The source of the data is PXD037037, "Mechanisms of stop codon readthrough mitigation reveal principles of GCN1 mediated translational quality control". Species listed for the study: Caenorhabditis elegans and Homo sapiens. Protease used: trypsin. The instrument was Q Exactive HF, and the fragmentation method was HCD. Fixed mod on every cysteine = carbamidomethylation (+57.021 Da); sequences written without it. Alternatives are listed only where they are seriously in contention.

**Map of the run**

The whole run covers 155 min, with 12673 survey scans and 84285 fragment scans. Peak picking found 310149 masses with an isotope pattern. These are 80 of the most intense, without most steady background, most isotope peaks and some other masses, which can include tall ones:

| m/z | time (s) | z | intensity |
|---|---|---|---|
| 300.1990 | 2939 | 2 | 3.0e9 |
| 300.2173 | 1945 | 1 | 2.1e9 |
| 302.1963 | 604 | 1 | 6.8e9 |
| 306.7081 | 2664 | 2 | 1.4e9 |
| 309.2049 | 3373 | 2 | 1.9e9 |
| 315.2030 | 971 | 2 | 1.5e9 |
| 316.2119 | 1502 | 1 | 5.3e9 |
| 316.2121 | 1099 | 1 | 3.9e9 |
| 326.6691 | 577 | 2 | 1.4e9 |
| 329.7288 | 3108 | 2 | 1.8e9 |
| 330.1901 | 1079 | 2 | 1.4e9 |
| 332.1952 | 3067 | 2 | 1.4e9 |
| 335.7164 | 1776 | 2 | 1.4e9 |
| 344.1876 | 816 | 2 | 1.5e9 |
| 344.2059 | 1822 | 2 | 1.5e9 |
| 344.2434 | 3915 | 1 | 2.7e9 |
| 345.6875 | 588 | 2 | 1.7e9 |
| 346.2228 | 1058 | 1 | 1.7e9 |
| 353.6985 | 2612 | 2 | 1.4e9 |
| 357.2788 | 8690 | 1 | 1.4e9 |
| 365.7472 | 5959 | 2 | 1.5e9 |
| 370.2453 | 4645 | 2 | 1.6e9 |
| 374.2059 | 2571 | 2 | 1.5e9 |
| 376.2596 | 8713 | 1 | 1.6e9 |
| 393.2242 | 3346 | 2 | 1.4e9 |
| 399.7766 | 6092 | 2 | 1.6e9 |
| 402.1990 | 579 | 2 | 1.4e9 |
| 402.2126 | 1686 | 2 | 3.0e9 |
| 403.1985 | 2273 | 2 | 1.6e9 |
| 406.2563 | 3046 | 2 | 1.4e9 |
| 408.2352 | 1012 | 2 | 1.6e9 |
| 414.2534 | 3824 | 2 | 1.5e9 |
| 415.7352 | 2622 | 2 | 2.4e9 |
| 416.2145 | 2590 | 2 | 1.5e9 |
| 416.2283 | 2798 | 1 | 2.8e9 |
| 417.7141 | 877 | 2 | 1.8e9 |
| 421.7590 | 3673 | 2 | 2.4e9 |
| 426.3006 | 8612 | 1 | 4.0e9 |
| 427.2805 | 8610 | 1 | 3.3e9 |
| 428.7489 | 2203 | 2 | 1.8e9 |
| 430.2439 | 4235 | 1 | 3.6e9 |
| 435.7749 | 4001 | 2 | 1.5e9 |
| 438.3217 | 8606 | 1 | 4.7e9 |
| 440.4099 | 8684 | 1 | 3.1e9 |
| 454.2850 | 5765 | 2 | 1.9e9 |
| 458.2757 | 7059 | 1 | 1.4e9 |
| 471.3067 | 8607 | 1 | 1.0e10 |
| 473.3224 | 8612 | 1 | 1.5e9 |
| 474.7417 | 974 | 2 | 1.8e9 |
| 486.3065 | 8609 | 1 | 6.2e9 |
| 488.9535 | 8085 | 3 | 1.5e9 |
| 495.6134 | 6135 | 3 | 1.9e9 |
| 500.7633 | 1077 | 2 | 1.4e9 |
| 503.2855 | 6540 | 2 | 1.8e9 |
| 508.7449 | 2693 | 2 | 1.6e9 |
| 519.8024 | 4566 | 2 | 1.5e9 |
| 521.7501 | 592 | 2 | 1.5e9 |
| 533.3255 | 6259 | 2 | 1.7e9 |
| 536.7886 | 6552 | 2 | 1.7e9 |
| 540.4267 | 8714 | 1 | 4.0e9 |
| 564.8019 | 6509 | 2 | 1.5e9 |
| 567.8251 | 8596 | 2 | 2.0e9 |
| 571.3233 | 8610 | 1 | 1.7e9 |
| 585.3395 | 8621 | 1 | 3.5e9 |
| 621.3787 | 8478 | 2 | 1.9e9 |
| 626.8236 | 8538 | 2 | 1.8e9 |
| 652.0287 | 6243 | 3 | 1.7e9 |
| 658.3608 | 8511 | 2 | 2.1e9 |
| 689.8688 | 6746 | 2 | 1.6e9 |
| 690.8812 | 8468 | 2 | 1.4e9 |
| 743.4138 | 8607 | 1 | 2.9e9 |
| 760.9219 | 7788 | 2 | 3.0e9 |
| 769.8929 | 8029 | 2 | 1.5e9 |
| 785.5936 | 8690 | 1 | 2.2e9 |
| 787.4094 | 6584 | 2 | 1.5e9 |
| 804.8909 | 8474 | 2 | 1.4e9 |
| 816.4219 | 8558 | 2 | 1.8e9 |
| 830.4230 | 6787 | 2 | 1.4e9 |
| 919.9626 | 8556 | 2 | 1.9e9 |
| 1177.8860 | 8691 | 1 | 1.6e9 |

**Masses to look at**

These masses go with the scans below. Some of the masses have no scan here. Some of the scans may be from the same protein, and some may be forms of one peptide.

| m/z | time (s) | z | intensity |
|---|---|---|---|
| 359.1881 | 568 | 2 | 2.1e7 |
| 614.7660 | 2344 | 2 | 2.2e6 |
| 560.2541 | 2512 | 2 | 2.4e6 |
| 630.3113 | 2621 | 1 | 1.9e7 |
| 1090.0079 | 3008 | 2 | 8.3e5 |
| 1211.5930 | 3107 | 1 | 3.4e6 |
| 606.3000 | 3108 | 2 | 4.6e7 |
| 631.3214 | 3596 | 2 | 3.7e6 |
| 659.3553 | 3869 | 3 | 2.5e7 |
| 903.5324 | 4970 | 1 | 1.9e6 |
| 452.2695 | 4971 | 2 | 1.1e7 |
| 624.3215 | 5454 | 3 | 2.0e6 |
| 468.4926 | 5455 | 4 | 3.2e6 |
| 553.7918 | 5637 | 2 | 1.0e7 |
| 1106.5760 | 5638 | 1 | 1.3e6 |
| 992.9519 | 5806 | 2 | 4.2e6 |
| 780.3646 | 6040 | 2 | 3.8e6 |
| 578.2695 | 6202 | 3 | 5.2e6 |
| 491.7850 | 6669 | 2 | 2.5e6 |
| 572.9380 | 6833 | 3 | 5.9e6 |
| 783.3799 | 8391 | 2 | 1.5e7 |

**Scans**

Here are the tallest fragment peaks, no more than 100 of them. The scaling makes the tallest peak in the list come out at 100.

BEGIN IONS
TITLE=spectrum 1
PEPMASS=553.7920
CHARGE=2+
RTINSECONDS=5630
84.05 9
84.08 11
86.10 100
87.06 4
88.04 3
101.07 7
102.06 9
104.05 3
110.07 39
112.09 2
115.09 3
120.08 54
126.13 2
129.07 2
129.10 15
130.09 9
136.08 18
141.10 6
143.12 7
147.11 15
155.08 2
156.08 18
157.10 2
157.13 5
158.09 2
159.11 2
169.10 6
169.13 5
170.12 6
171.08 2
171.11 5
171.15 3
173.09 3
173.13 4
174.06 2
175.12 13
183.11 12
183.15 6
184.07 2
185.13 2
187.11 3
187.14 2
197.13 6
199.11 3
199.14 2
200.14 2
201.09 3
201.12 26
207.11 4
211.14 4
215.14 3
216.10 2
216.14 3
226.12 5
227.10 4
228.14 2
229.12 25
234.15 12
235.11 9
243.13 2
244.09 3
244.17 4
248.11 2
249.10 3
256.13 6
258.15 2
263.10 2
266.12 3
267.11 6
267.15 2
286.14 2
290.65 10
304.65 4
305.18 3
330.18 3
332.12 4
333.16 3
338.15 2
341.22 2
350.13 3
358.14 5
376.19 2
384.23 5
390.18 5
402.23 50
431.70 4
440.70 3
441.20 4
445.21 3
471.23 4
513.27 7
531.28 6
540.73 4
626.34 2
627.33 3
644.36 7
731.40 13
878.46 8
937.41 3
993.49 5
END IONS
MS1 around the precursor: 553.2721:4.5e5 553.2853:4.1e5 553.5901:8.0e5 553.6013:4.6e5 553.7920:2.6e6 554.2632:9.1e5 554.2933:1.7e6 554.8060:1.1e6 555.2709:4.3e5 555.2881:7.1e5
Leading candidate: IDFSIEPASK (very strong, 99%)
Annotation: imm L/I = 86.10 | imm F = 120.08 | y4 = 402.23 | a2 = 201.12 | b2 = 229.12 | y1-H2O = 129.10 | y1 = 147.11 | y7 = 731.40 | y2 = 234.15 | imm K-NH3 = 84.08 | imm E-H2O = 84.05 | imm E = 102.06 | y1-NH3 = 130.09 | int(FS) = 235.11 | y8 = 878.46 | y5-H2O = 513.27 | y6 = 644.36 | int(PA) = 169.10 | y5 = 531.28 | int(PAS) = 256.13 | int(PA-CO) = 141.10 | y9 = 993.49 | y4-H2O = 384.23 | int(FS-CO) = 207.11 | int(EP) = 227.10 | int(DFS-H2O) = 332.12 | imm D = 88.04 | int(DFS) = 350.13 | b4-H2O = 445.21 | int(EP-CO) = 199.11 | y2-H2O = 216.14 | y3 = 305.18 | int(IE-CO) = 215.14 | y6-NH3 = 627.33 | b3 = 376.19 | int(IE) = 243.13 | int(DF) = 263.10

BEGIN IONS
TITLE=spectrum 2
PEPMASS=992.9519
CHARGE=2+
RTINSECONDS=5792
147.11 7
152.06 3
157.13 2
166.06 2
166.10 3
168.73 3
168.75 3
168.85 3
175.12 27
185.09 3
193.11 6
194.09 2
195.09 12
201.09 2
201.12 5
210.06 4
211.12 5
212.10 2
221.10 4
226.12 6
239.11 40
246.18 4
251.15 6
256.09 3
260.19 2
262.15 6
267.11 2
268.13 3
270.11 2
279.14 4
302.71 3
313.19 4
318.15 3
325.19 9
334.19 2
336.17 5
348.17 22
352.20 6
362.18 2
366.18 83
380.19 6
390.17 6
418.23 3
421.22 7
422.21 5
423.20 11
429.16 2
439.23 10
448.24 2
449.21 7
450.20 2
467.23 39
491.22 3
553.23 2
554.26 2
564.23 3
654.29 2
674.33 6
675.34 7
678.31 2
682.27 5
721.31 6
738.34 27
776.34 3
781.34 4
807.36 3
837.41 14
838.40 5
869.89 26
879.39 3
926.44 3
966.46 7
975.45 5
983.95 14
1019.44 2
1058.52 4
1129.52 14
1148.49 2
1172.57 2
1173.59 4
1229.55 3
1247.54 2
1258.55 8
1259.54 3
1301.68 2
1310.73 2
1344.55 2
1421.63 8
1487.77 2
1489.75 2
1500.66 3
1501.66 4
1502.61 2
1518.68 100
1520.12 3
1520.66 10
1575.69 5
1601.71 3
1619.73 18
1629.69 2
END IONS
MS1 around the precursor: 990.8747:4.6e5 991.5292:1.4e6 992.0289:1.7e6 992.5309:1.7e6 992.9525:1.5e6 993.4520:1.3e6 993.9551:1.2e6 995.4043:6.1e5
Leading candidate: DIHTPYEYEVPSTYDR (very strong, 99%)
Annotation: y12 = 1518.68 | b3 = 366.18 | int(HT) = 239.11 | b4 = 467.23 | y1 = 175.12 | y6 = 738.34 | y14-H2O++ = 869.89 | b3-H2O = 348.17 | y13 = 1619.73 | prec-H2O++ = 983.95 | y7 = 837.41 | y9 = 1129.52 | a4 = 439.23 | y11 = 1421.63 | y10 = 1258.55 | y8 = 966.46 | b4-H2O = 449.21 | int(IH) = 251.15 | int(IHT) = 352.20 | y6-NH3 = 721.31 | int(PYE) = 390.17 | int(HTP) = 336.17 | int(HT-CO) = 211.12 | int(PYEYE) = 682.27 | a2 = 201.12 | int(HT-H2O) = 221.10 | int(PYEYEV) = 781.34 | y12-NH3 = 1501.66 | y15-H2O++ = 926.44 | y13-H2O = 1601.71 | int(PSTYD) = 564.23 | b10-H2O = 1229.55 | int(PS) = 185.09 | y12-H2O = 1500.66 | int(TPYE) = 491.22 | b10 = 1247.54 | b8 = 1019.44 | b9 = 1148.49 | y4 = 554.26 | int(PYEY) = 553.23 | int(IHT-H2O) = 334.19

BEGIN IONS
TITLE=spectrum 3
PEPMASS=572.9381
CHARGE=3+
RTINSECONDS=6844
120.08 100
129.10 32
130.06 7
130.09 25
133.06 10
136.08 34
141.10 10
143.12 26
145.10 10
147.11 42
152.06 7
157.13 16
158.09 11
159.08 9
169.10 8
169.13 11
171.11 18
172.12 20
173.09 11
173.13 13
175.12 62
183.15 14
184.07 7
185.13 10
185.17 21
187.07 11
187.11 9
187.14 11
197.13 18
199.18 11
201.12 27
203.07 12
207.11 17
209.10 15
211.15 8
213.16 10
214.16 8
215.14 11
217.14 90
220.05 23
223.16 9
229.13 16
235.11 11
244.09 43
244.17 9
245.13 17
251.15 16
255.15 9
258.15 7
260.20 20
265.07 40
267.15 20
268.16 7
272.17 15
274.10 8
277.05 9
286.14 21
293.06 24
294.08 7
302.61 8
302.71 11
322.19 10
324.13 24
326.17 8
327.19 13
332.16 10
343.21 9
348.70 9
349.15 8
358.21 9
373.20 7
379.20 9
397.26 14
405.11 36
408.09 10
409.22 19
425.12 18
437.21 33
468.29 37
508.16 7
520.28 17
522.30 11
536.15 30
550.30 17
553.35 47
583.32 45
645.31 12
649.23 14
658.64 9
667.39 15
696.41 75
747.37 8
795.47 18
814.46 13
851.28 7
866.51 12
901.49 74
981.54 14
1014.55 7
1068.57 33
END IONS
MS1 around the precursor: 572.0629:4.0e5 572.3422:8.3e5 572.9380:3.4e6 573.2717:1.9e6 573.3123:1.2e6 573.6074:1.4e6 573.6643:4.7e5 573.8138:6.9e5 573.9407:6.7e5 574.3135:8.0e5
Leading candidate: unknown

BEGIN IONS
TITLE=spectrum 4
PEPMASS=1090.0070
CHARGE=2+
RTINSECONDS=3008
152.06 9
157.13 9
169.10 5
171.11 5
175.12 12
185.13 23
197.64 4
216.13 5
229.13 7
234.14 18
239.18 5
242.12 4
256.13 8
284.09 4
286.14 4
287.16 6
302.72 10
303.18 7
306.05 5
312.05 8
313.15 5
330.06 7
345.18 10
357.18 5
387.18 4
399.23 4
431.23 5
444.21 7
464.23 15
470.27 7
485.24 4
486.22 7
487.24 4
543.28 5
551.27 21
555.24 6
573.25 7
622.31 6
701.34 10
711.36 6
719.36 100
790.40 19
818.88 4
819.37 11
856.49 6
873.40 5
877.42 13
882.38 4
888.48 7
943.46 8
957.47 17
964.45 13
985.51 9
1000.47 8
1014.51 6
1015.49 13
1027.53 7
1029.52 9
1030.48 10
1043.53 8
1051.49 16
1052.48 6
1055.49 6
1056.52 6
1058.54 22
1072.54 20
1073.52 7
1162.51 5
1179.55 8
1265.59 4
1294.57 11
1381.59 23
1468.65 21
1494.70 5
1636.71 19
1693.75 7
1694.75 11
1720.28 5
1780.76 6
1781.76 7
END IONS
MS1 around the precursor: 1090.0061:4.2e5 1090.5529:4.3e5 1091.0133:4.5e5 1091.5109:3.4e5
Leading candidate: LAVDSGPASSDQSSSAPASTESK (very strong, 99%)
Annotation: y7 = 719.36 | y14 = 1381.59 | b2 = 185.13 | y5 = 551.27 | y15 = 1468.65 | y17 = 1636.71 | y8 = 790.40 | y2 = 234.14 | y11 = 1051.49 | y4 = 464.23 | y9 = 877.42 | y10 = 964.45 | y13 = 1294.57 | y18 iso1 = 1694.75 | y7-H2O = 701.34 | y3-H2O = 345.18 | a2 = 157.13 | b11 = 1000.47 | y12 = 1179.55 | int(PAS) = 256.13 | int(PASTES) = 573.25 | y18 = 1693.75 | y19 iso1 = 1781.76 | int(PASTE) = 486.22 | y6 = 622.31 | y19 = 1780.76 | b8 = 711.36 | int(PA) = 169.10 | y12-NH3 = 1162.51 | int(SGPA) = 313.15 | int(AV) = 171.11 | b6 = 543.28 | y2-H2O = 216.13 | y17++ = 818.88 | y19-NH3++ = 882.38 | int(SGP) = 242.12 | b4 = 399.23 | int(AVD) = 286.14

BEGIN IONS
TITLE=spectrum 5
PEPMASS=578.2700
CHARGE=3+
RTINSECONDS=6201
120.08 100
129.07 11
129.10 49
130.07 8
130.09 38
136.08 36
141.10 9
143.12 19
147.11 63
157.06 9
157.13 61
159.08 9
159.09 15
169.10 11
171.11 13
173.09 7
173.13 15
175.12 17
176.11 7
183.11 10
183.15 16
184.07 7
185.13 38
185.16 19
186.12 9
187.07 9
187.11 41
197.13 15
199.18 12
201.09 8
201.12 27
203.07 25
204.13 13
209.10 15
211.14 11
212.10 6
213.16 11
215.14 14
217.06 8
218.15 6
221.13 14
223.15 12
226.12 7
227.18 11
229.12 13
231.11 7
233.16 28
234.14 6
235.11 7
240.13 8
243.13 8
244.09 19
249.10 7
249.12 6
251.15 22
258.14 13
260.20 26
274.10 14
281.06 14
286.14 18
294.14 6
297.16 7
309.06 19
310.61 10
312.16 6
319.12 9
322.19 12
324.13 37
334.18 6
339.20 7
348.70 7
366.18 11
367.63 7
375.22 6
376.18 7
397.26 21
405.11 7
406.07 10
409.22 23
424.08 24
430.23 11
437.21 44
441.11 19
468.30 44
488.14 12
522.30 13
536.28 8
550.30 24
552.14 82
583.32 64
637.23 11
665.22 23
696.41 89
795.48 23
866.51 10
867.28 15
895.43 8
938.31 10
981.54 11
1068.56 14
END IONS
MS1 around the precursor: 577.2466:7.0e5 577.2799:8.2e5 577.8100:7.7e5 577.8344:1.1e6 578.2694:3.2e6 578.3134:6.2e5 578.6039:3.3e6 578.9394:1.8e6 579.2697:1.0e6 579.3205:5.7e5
Leading candidate: M[+15.9949]CDQ[+0.9840]ISDAVLDAHLK (moderate, 65%)
Annotation: y6 = 696.41 | b4 = 552.14 | y5 = 583.32 | y1 = 147.11 | y1-H2O = 129.10 | y4 = 468.30 | int(LDAH) = 437.21 | y1-NH3 = 130.09 | int(DAH) = 324.13 | y2 = 260.20 | b5 = 665.22 | y7 = 795.48 | y3 = 397.26 | int(DAV) = 286.14 | b7 = 867.28 | int(SDA) = 274.10 | y10 = 1068.56 | int(AHL) = 322.19 | b4-CH4SO = 488.14 | y9 = 981.54 | a5 = 637.23 | b8 = 938.31 | y8 = 866.51 | y6++ = 348.70 | int(CDQ[+0.9840]) = 405.11

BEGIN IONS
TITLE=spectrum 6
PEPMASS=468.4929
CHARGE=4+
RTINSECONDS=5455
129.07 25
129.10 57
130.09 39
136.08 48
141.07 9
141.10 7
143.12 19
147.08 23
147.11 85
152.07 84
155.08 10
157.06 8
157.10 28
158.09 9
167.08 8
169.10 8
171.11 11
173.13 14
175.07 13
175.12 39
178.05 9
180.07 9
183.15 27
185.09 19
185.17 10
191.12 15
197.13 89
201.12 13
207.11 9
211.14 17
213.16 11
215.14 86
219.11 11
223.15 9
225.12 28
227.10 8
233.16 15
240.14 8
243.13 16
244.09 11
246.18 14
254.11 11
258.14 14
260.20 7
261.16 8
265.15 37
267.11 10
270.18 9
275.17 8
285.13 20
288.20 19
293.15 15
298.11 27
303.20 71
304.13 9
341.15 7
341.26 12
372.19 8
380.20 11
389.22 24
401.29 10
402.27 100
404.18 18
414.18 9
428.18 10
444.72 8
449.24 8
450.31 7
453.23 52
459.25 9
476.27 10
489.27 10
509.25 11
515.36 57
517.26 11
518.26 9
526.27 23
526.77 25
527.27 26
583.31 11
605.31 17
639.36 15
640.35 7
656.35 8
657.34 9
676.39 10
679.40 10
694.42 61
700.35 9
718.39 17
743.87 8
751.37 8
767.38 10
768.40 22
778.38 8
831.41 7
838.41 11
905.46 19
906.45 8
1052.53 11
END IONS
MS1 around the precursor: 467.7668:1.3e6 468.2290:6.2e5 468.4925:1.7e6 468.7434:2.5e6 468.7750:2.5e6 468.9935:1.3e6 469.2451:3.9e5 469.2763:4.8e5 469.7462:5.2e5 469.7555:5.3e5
Leading candidate: IPSSSSFLFHEIHNQK (very strong, 99%)
Annotation: y1 = 147.11 | y1-H2O = 129.10 | y7++ = 453.23 | y1-NH3 = 130.09 | a2 = 183.15 | y8++ iso1 = 527.27 | y8++ = 526.77 | y3 = 389.22 | y4 = 526.27 | y6 = 768.40 | y7 = 905.46 | b2 = 211.14 | y5 = 639.36 | y2-NH3 = 258.14 | y8 = 1052.53 | y4-NH3 = 509.25 | y9++ = 583.31 | int(HEI) = 380.20 | a3 = 270.18 | int(FHE) = 414.18 | y11++ = 700.35 | y8-NH3++ = 518.26 | y12++ = 743.87 | y2 = 275.17 | y6-NH3 = 751.37 | y3-NH3 = 372.19 | y7-NH3++ = 444.72

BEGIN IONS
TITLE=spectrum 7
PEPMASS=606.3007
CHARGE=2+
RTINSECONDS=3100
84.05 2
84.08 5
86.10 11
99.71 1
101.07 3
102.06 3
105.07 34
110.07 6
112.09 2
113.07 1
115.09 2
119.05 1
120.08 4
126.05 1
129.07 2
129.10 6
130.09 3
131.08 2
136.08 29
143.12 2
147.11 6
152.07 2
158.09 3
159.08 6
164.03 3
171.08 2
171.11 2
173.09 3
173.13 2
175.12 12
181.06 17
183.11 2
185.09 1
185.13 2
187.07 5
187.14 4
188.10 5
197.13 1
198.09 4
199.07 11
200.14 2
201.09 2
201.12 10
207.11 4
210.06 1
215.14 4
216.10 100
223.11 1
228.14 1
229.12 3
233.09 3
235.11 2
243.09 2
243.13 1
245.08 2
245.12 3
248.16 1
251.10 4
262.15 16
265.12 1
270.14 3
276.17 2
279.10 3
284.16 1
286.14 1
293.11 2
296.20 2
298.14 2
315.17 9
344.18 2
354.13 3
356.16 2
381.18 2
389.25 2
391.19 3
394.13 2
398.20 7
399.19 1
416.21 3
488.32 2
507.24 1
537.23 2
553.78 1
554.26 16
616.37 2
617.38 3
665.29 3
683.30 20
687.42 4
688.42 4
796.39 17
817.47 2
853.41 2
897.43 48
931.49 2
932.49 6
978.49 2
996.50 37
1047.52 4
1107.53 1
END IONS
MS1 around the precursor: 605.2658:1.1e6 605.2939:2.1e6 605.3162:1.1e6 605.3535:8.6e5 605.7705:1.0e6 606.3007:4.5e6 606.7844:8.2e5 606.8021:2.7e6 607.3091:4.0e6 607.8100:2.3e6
Leading candidate: SQVTIEYESR (very strong, 99%)
Annotation: b2 = 216.10 | y7 = 897.43 | y8 = 996.50 | imm Y = 136.08 | y5 = 683.30 | y6 = 796.39 | y4 = 554.26 | y2 = 262.15 | y1 = 175.12 | imm L/I = 86.10 | b2-NH3 = 199.07 | int(VT) = 201.12 | b3 = 315.17 | b4-H2O = 398.20 | a2 = 188.10 | int(TI-CO) = 187.14 | b2-H2O = 198.09 | int(TI) = 215.14 | b4 = 416.21 | y3 = 391.19 | imm E = 102.06 | y2-NH3 = 245.12 | y1-NH3 = 158.09 | imm Q = 101.07 | y5-H2O = 665.29 | b3-NH3 = 298.14 | int(TIE) = 344.18 | int(VT-CO) = 173.13 | imm E-H2O = 84.05 | int(VT-H2O) = 183.11 | imm R-NH3 = 112.09 | y8-H2O = 978.49 | y4-NH3 = 537.23 | int(QV-CO) = 200.14 | int(EY) = 293.11 | int(EY-CO) = 265.12 | b4-NH3 = 399.19 | int(QV) = 228.14 | int(IE) = 243.13 | y9-H2O++ = 553.78 | int(TIEY) = 507.24 | int(TI-H2O) = 197.13 | y9-NH3 = 1107.53

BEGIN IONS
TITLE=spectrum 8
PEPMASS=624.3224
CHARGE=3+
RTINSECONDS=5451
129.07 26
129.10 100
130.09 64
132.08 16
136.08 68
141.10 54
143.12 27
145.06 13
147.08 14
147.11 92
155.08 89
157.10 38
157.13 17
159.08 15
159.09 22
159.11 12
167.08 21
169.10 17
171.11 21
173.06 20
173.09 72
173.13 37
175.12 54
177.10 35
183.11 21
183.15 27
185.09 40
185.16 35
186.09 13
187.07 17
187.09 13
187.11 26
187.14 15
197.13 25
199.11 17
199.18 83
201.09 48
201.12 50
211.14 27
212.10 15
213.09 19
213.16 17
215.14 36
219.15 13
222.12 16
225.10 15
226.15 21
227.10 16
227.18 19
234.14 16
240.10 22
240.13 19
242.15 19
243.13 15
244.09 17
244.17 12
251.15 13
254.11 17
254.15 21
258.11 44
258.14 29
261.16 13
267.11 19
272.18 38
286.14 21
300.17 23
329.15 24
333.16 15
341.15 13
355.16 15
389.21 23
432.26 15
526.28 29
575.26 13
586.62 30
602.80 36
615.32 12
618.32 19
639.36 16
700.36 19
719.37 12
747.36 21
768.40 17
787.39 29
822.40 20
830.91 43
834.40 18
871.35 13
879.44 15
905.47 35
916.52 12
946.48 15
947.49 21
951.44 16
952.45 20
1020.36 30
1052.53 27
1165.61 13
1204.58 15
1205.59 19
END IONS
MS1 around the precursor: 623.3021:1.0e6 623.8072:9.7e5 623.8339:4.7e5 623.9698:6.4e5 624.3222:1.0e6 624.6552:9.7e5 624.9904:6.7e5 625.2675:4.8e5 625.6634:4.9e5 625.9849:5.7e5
The same neutral mass as scan 6, at another charge and at about the same time. The peaks in common include scan 6's y1, y3, y4, y5, y6, y7, y8 and y11++.
Leading candidate: IPSSSSFLFHEIHNQK (very strong, 99%)
Annotation: y1-H2O = 129.10 | y1 = 147.11 | y1-NH3 = 130.09 | y14++ = 830.91 | y7 = 905.47 | y15+++ = 586.62 | y2-NH3 = 258.14 | y4 = 526.28 | y13++ = 787.39 | y8 = 1052.53 | b2 = 211.14 | a2 = 183.15 | y3 = 389.21 | y14-NH3++ = 822.40 | prec-H2O+++ = 618.32 | y11++ = 700.36 | y6 = 768.40 | y5 = 639.36 | y15++ = 879.44 | y9 = 1165.61

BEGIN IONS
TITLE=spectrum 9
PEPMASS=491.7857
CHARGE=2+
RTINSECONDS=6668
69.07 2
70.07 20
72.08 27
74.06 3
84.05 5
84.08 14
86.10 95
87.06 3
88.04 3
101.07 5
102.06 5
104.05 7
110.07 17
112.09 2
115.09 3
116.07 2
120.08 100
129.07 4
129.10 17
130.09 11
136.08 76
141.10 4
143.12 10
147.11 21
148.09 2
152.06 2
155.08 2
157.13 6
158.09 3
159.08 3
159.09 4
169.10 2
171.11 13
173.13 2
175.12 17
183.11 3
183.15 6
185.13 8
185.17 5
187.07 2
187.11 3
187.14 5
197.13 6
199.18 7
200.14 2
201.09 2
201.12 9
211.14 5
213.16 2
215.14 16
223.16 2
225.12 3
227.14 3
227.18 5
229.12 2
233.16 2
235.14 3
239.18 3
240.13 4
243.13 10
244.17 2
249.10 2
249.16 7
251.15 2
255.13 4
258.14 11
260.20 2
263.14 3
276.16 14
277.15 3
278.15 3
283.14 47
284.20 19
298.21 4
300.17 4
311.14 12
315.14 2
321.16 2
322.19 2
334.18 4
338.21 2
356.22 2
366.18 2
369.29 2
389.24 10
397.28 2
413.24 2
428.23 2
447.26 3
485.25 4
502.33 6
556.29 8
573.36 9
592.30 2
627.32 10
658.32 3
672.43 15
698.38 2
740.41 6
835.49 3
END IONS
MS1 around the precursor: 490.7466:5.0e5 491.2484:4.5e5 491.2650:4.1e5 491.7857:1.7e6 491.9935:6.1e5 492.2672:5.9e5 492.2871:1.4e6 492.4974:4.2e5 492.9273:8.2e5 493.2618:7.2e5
Leading candidate: FYVALIEK (very strong, 99%)
Annotation: imm F = 120.08 | imm L/I = 86.10 | imm Y = 136.08 | a2 = 283.14 | imm V = 72.08 | y1 = 147.11 | int(VAL) = 284.20 | y1-H2O = 129.10 | int(IE-CO) = 215.14 | y6 = 672.43 | y2 = 276.16 | imm K-NH3 = 84.08 | int(VA) = 171.11 | b2 = 311.14 | y1-NH3 = 130.09 | y2-H2O = 258.14 | int(VA-CO) = 143.12 | y3 = 389.24 | int(IE) = 243.13 | y5 = 573.36 | int(AL) = 185.13 | int(LI-CO) = 199.18 | y4 = 502.33 | int(AL-CO) = 157.13 | imm E-H2O = 84.05 | int(LI) = 227.18 | imm E = 102.06 | int(YVA) = 334.18 | int(ALI) = 298.21 | y7 = 835.49 | int(YV-CO) = 235.14 | int(YVAL) = 447.26 | int(YV) = 263.14 | int(IE-H2O) = 225.12 | int(VALI) = 397.28 | int(LIE) = 356.22

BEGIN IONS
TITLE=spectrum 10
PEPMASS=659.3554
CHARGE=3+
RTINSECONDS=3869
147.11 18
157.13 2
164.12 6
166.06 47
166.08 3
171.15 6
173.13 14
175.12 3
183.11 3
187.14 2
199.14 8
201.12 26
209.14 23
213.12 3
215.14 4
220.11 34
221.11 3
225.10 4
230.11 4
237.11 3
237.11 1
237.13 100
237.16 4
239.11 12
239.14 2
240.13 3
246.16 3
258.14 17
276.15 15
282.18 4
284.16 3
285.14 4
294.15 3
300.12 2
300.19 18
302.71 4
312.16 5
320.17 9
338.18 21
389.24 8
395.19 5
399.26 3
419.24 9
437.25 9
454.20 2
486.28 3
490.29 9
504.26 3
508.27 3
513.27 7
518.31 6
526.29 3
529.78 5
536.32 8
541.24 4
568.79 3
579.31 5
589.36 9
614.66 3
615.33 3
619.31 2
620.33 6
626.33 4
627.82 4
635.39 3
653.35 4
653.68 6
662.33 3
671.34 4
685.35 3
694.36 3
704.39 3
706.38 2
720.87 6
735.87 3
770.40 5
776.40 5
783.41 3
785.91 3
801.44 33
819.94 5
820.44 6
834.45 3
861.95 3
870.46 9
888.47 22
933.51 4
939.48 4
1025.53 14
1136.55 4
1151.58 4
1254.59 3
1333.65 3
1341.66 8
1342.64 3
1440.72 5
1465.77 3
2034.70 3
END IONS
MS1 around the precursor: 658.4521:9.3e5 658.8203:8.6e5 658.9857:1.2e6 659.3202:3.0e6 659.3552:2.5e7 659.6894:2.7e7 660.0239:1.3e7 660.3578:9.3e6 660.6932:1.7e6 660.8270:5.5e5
Leading candidate: VHTVVVSTQHSPDVTLEK (very strong, 99%)
Annotation: b2 = 237.13 | y7 = 801.44 | int(TV) = 201.12 | a2 = 209.14 | y8 = 888.47 | b3 = 338.18 | y1 = 147.11 | int(TVV) = 300.19 | y2-H2O = 258.14 | y2 = 276.15 | int(TV-CO) = 173.13 | y9 = 1025.53 | int(HT) = 239.11 | b4 = 437.25 | y4 = 490.29 | b3-H2O = 320.17 | b4-H2O = 419.24 | y16++ = 870.46 | y5 = 589.36 | y12 = 1341.66 | b5 = 536.32 | int(VV) = 199.14 | y3 = 389.24 | y9++ = 513.27 | y15++ iso1 = 820.44 | int(VV-CO) = 171.15 | y13++ = 720.87 | prec-NH3+++ = 653.68 | b5-H2O = 518.31 | int(PDV) = 312.16 | b11-H2O++ = 579.31 | y15++ = 819.94 | y14++ = 770.40 | y13 = 1440.72 | y11++ = 627.82 | int(HS) = 225.10 | prec-H2O+++ = 653.35 | y12++ = 671.34 | int(TVV-H2O) = 282.18 | y10-NH3 = 1136.55 | y17+++ = 626.33 | int(TL) = 215.14 | b9-H2O = 933.51 | int(TQ) = 230.11 | b6 = 635.39 | y16-NH3++ = 861.95 | y6 = 704.39 | y9-H2O++ = 504.26 | int(TVVV) = 399.26 | b13++ = 694.36 | y10-NH3++ = 568.79 | int(TV-H2O) = 183.11 | int(PDVTL) = 526.29 | b13-H2O++ = 685.35 | y12-H2O++ = 662.33 | int(TL-CO) = 187.14 | y11-NH3++ = 619.31 | int(STQH) = 454.20 | int(SPD) = 300.12

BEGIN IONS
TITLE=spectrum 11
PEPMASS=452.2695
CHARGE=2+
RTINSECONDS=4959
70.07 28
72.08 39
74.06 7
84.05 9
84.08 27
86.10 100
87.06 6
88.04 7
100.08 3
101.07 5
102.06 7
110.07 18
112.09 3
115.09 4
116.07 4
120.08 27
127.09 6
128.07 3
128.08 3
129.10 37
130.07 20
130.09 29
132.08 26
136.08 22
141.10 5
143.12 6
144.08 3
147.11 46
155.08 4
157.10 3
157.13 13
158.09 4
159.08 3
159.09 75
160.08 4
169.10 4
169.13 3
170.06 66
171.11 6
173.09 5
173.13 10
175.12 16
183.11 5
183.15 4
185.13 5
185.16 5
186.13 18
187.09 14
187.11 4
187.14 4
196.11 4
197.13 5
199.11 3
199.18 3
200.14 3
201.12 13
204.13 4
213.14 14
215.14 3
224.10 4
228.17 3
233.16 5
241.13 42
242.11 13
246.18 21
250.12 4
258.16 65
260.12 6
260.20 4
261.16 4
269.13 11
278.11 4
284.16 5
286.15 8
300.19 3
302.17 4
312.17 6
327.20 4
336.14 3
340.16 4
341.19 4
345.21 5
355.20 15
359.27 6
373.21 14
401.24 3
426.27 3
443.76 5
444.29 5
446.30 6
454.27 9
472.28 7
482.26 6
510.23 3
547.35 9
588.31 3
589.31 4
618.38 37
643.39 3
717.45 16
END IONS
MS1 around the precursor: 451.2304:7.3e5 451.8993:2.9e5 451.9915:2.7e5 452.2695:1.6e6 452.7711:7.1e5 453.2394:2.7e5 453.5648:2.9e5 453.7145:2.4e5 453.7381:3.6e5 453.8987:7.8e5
Leading candidate: WVATSLVK (very strong, 99%)
Annotation: imm L/I = 86.10 | imm W = 159.09 | a2 = 258.16 | y1 = 147.11 | imm V = 72.08 | y1-H2O = 129.10 | y6 = 618.38 | y1-NH3 = 130.09 | imm K-NH3 = 84.08 | y2 = 246.18 | y7 = 717.45 | int(ATSL) = 373.21 | int(ATS-H2O) = 242.11 | y5 = 547.35 | b2 = 286.15 | imm T = 74.06 | y3 = 359.27 | y4 = 446.30 | int(ATS) = 260.12 | int(TSL-H2O) = 284.16 | prec-NH3++ = 443.76 | int(TSL) = 302.17 | y4-NH3++ = 215.14 | y2-H2O = 228.17 | int(SLV) = 300.19 | int(TSLV) = 401.24

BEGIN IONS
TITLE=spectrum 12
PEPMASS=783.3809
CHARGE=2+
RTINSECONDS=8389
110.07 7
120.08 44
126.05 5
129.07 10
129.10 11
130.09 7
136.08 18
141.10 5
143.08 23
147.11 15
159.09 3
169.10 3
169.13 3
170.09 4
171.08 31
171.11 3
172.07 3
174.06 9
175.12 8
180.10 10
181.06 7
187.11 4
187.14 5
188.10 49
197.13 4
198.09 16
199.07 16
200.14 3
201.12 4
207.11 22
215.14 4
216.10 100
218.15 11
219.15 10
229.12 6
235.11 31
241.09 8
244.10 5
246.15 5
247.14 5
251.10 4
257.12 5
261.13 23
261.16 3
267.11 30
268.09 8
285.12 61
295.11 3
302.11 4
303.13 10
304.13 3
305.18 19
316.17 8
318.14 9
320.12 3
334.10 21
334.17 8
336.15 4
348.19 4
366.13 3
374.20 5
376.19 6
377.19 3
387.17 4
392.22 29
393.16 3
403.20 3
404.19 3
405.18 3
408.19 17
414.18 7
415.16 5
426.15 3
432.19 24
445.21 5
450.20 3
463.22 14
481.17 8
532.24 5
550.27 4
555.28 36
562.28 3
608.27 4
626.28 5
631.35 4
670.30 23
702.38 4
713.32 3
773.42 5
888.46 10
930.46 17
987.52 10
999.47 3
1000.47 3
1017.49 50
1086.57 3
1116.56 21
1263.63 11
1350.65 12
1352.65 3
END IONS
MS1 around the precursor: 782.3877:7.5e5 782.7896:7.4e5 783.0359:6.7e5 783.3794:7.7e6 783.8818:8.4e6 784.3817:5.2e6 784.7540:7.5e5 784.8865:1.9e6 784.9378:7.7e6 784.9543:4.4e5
Leading candidate: NTSFVSFLDYSSAK (very strong, 99%)
Annotation: b2 = 216.10 | b3-H2O = 285.12 | y9 = 1017.49 | a2 = 188.10 | imm F = 120.08 | y5 = 555.28 | int(SF) = 235.11 | y4 = 392.22 | b4-H2O = 432.19 | y6 = 670.30 | int(SF-CO) = 207.11 | y10 = 1116.56 | y3 = 305.18 | imm Y = 136.08 | y8 = 930.46 | b2-H2O = 198.09 | b2-NH3 = 199.07 | y1 = 147.11 | int(SFLD) = 463.22 | y12 = 1350.65 | y2 = 218.15 | y1-H2O = 129.10 | y11 = 1263.63 | b3 = 303.13 | int(FV-CO) = 219.15 | int(TSF-H2O) = 318.14 | int(SFV-H2O) = 316.17 | int(SFV) = 334.17 | y1-NH3 = 130.09 | int(FLD) = 376.19 | int(LD) = 229.12 | b5-NH3 = 532.24 | y4-H2O = 374.20 | int(FV) = 247.14 | y2-NH3 = 201.12 | int(TSF) = 336.15 | int(VS) = 187.11 | y10-NH3++ = 550.27 | int(YS) = 251.10 | int(SFL) = 348.19 | y9-NH3 = 1000.47 | y2-H2O = 200.14 | int(VS-H2O) = 169.10 | b4 = 450.20 | int(DYS) = 366.13 | int(FL) = 261.16 | y9-H2O = 999.47

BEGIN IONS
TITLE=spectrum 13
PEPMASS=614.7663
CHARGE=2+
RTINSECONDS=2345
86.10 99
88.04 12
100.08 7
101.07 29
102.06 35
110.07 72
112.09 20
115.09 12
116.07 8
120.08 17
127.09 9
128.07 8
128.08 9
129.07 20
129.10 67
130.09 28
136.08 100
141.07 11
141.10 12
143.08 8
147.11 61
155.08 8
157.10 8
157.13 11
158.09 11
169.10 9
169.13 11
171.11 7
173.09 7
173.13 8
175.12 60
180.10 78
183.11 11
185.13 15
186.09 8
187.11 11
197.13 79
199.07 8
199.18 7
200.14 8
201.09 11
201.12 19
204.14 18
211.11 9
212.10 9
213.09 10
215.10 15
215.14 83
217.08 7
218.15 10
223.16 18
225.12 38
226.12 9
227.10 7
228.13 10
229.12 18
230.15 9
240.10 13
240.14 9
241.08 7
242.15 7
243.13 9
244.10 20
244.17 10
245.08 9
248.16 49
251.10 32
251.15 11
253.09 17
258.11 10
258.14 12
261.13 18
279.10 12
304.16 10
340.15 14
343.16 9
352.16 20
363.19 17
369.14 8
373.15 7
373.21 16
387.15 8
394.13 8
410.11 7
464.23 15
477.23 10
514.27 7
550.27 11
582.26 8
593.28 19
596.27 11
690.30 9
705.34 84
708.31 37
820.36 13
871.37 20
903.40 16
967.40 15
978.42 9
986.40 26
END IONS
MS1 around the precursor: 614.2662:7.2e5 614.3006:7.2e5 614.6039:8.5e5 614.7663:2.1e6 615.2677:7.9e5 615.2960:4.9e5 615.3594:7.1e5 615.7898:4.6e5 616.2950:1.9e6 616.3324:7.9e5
Leading candidate: ELDYDETDTK (very strong, 99%)
Annotation: imm Y = 136.08 | imm L/I = 86.10 | a2 = 215.14 | y1-H2O = 129.10 | y1 = 147.11 | y2 = 248.16 | b2-H2O = 225.12 | y6 = 708.31 | a1 = 102.06 | y1-NH3 = 130.09 | y8 = 986.40 | y7 = 871.37 | y5 = 593.28 | y3 = 363.19 | y4 = 464.23 | b3-H2O = 340.15 | imm D = 88.04 | y2-H2O = 230.15 | y6-H2O = 690.30 | b2 = 243.13 | int(DYD) = 394.13

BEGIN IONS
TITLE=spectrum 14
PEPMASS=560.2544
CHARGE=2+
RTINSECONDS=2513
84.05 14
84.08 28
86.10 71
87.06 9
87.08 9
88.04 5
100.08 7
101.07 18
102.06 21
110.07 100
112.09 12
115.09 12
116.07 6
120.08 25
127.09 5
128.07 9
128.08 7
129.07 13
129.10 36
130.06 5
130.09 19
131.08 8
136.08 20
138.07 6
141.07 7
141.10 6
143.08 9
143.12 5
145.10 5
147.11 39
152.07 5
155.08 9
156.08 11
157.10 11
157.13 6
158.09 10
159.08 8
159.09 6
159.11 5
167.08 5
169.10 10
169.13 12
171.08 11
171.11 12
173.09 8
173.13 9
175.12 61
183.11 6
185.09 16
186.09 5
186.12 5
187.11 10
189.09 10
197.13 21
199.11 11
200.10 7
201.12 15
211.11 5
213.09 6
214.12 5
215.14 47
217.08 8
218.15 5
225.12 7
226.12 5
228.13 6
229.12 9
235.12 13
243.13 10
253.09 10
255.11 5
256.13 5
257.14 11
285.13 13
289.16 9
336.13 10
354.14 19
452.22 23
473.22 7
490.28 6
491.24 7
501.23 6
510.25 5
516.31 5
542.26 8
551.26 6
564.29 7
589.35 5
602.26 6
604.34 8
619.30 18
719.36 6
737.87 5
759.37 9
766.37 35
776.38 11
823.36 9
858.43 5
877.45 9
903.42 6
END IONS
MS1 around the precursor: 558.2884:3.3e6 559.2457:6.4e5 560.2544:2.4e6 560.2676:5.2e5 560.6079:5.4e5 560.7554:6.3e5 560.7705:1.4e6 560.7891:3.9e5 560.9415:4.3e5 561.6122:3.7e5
Leading candidate: TDHFQW[+15.9949]NR (strong, 90%)
Annotation: imm H = 110.07 | y1 = 175.12 | y5 = 766.37 | imm F = 120.08 | y6++ = 452.22 | b3 = 354.14 | imm Q = 101.07 | y4 = 619.30 | imm Q-NH3 = 84.05 | imm R-NH3 = 112.09 | a2 = 189.09 | y1-NH3 = 158.09 | b3-H2O = 336.13 | imm N = 87.06 | y2 = 289.16 | b2 = 217.08 | y3 = 491.24 | y6 = 903.42 | y4-NH3 = 602.26 | imm W = 159.09 | imm D = 88.04

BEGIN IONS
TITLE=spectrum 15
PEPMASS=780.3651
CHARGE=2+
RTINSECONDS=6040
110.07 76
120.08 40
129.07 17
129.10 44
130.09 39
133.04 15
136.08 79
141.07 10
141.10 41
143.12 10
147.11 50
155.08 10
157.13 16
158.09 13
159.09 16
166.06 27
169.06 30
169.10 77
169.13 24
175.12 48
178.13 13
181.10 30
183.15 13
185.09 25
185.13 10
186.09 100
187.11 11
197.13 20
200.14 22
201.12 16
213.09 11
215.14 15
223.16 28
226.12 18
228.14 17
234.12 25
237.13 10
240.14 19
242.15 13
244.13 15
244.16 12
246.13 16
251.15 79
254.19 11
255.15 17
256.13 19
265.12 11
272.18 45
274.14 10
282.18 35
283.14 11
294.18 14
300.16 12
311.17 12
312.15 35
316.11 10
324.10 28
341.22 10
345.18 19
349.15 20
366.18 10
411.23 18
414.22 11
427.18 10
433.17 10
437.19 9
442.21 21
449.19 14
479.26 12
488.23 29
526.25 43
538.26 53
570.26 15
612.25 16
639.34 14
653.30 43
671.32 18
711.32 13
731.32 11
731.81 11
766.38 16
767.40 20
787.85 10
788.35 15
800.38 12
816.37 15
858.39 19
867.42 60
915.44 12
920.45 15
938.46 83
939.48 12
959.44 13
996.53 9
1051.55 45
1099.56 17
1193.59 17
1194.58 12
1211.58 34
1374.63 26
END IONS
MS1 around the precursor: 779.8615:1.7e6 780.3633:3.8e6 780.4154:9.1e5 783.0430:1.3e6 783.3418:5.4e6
Leading candidate: GQYCLATIDAYER (very strong, 99%)
Annotation: b2 = 186.09 | y8 = 938.46 | imm Y = 136.08 | y7 = 867.42 | y4 = 538.26 | y1 = 175.12 | y9 = 1051.55 | y10 = 1211.58 | b2-NH3 = 169.06 | y11 = 1374.63 | b3 = 349.15 | y6 = 766.38 | imm C(cam) = 133.04 | y8-H2O = 920.45 | a2 = 158.09 | int(YCL) = 437.19

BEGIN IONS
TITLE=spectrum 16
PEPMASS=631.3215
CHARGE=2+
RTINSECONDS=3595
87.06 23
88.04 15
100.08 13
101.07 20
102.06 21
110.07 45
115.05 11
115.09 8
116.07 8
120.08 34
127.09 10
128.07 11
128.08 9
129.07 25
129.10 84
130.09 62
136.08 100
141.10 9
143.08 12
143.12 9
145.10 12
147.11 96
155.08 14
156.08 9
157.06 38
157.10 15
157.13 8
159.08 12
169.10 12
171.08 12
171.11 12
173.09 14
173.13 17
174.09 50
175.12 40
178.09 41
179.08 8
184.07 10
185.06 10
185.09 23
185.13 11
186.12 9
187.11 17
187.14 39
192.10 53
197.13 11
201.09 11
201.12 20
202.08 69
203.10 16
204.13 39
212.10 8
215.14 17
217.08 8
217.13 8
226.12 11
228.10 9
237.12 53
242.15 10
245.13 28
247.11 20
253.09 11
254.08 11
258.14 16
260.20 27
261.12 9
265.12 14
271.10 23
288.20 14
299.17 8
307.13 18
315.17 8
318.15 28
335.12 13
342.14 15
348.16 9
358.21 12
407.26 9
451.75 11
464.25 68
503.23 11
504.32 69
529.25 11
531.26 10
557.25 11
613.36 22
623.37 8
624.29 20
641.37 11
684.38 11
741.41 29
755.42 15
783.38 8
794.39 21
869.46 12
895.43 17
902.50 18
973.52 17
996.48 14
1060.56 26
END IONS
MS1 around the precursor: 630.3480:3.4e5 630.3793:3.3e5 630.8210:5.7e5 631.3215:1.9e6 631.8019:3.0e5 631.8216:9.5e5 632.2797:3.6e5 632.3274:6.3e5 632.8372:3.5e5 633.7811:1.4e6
Leading candidate: NSSAFNHPFIK (very strong, 99%)
Annotation: y1 = 147.11 | y1-H2O = 129.10 | b2 = 202.08 | y4 = 504.32 | y1-NH3 = 130.09 | a2 = 174.09 | imm H = 110.07 | imm F = 120.08 | y2 = 260.20 | y9 = 1060.56 | b3-H2O = 271.10 | a1 = 87.06 | y7 = 902.50 | y8 = 973.52 | y6 = 755.42 | b4-H2O = 342.14 | int(PFI) = 358.21 | y5 = 641.37 | y7++ = 451.75 | b2-H2O = 184.07 | b2-NH3 = 185.06 | y3 = 407.26 | a3 = 261.12

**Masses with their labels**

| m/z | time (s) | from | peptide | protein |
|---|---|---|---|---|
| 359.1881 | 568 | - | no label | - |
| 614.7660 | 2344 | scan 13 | ELDYDETDTK | nrf-6 |
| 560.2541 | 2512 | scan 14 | TDHFQW[+15.9949]NR | nduf-5 |
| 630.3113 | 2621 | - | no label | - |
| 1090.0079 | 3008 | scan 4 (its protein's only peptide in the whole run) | LAVDSGPASSDQSSSAPASTESK | Uncharacterized protein (Q9U3S6) (rests on one peptide) |
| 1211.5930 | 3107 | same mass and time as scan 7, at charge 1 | SQVTIEYESR | sams-1 |
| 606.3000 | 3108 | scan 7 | SQVTIEYESR | sams-1 |
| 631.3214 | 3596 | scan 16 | NSSAFNHPFIK | nrf-6 |
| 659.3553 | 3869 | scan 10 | VHTVVVSTQHSPDVTLEK | sams-1 |
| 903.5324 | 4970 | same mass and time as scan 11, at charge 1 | WVATSLVK | sams-1 |
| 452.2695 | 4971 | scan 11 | WVATSLVK | sams-1 |
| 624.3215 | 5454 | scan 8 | IPSSSSFLFHEIHNQK | pmp-5 |
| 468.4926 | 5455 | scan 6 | IPSSSSFLFHEIHNQK | pmp-5 |
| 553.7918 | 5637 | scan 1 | IDFSIEPASK | atgp-1 |
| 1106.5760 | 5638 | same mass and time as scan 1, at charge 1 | IDFSIEPASK | atgp-1 |
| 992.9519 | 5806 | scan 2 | DIHTPYEYEVPSTYDR | Aggrecan core protein (H2KZS2) |
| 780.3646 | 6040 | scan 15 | GQYCLATIDAYER | nrf-6 |
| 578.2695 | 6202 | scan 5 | M[+15.9949]CDQ[+0.9840]ISDAVLDAHLK (uncertain) | sams-1, if the peptide is right |
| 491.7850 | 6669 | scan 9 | FYVALIEK | pmp-5 |
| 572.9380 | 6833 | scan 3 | no label | - |
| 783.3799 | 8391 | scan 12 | NTSFVSFLDYSSAK | Aggrecan core protein (H2KZS2) |

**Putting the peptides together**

- Scans 2 and 12: 2 peptides of Aggrecan core protein (CELE_T23E7.2, H2KZS2). These scans cover residues 748-761 and 806-821 of its 988 residues.
- Scans 6, 8 and 9: 2 peptides of ABC transporter domain-containing protein (pmp-5, H2L034). These scans cover residues 63-70 and 582-597 of its 598 residues.
- Scans 7, 10 and 11: 3 peptides of Probable S-adenosylmethionine synthase 1 (sams-1, O17680). These scans cover residues 169-178, 187-204 and 287-294 of its 403 residues. Scan 5 may belong here too.
- Scans 13, 15 and 16: 3 peptides of Nose resistant to fluoxetine protein 6 (nrf-6, Q09225). These scans cover residues 37-46, 198-210 and 341-351 of its 822 residues.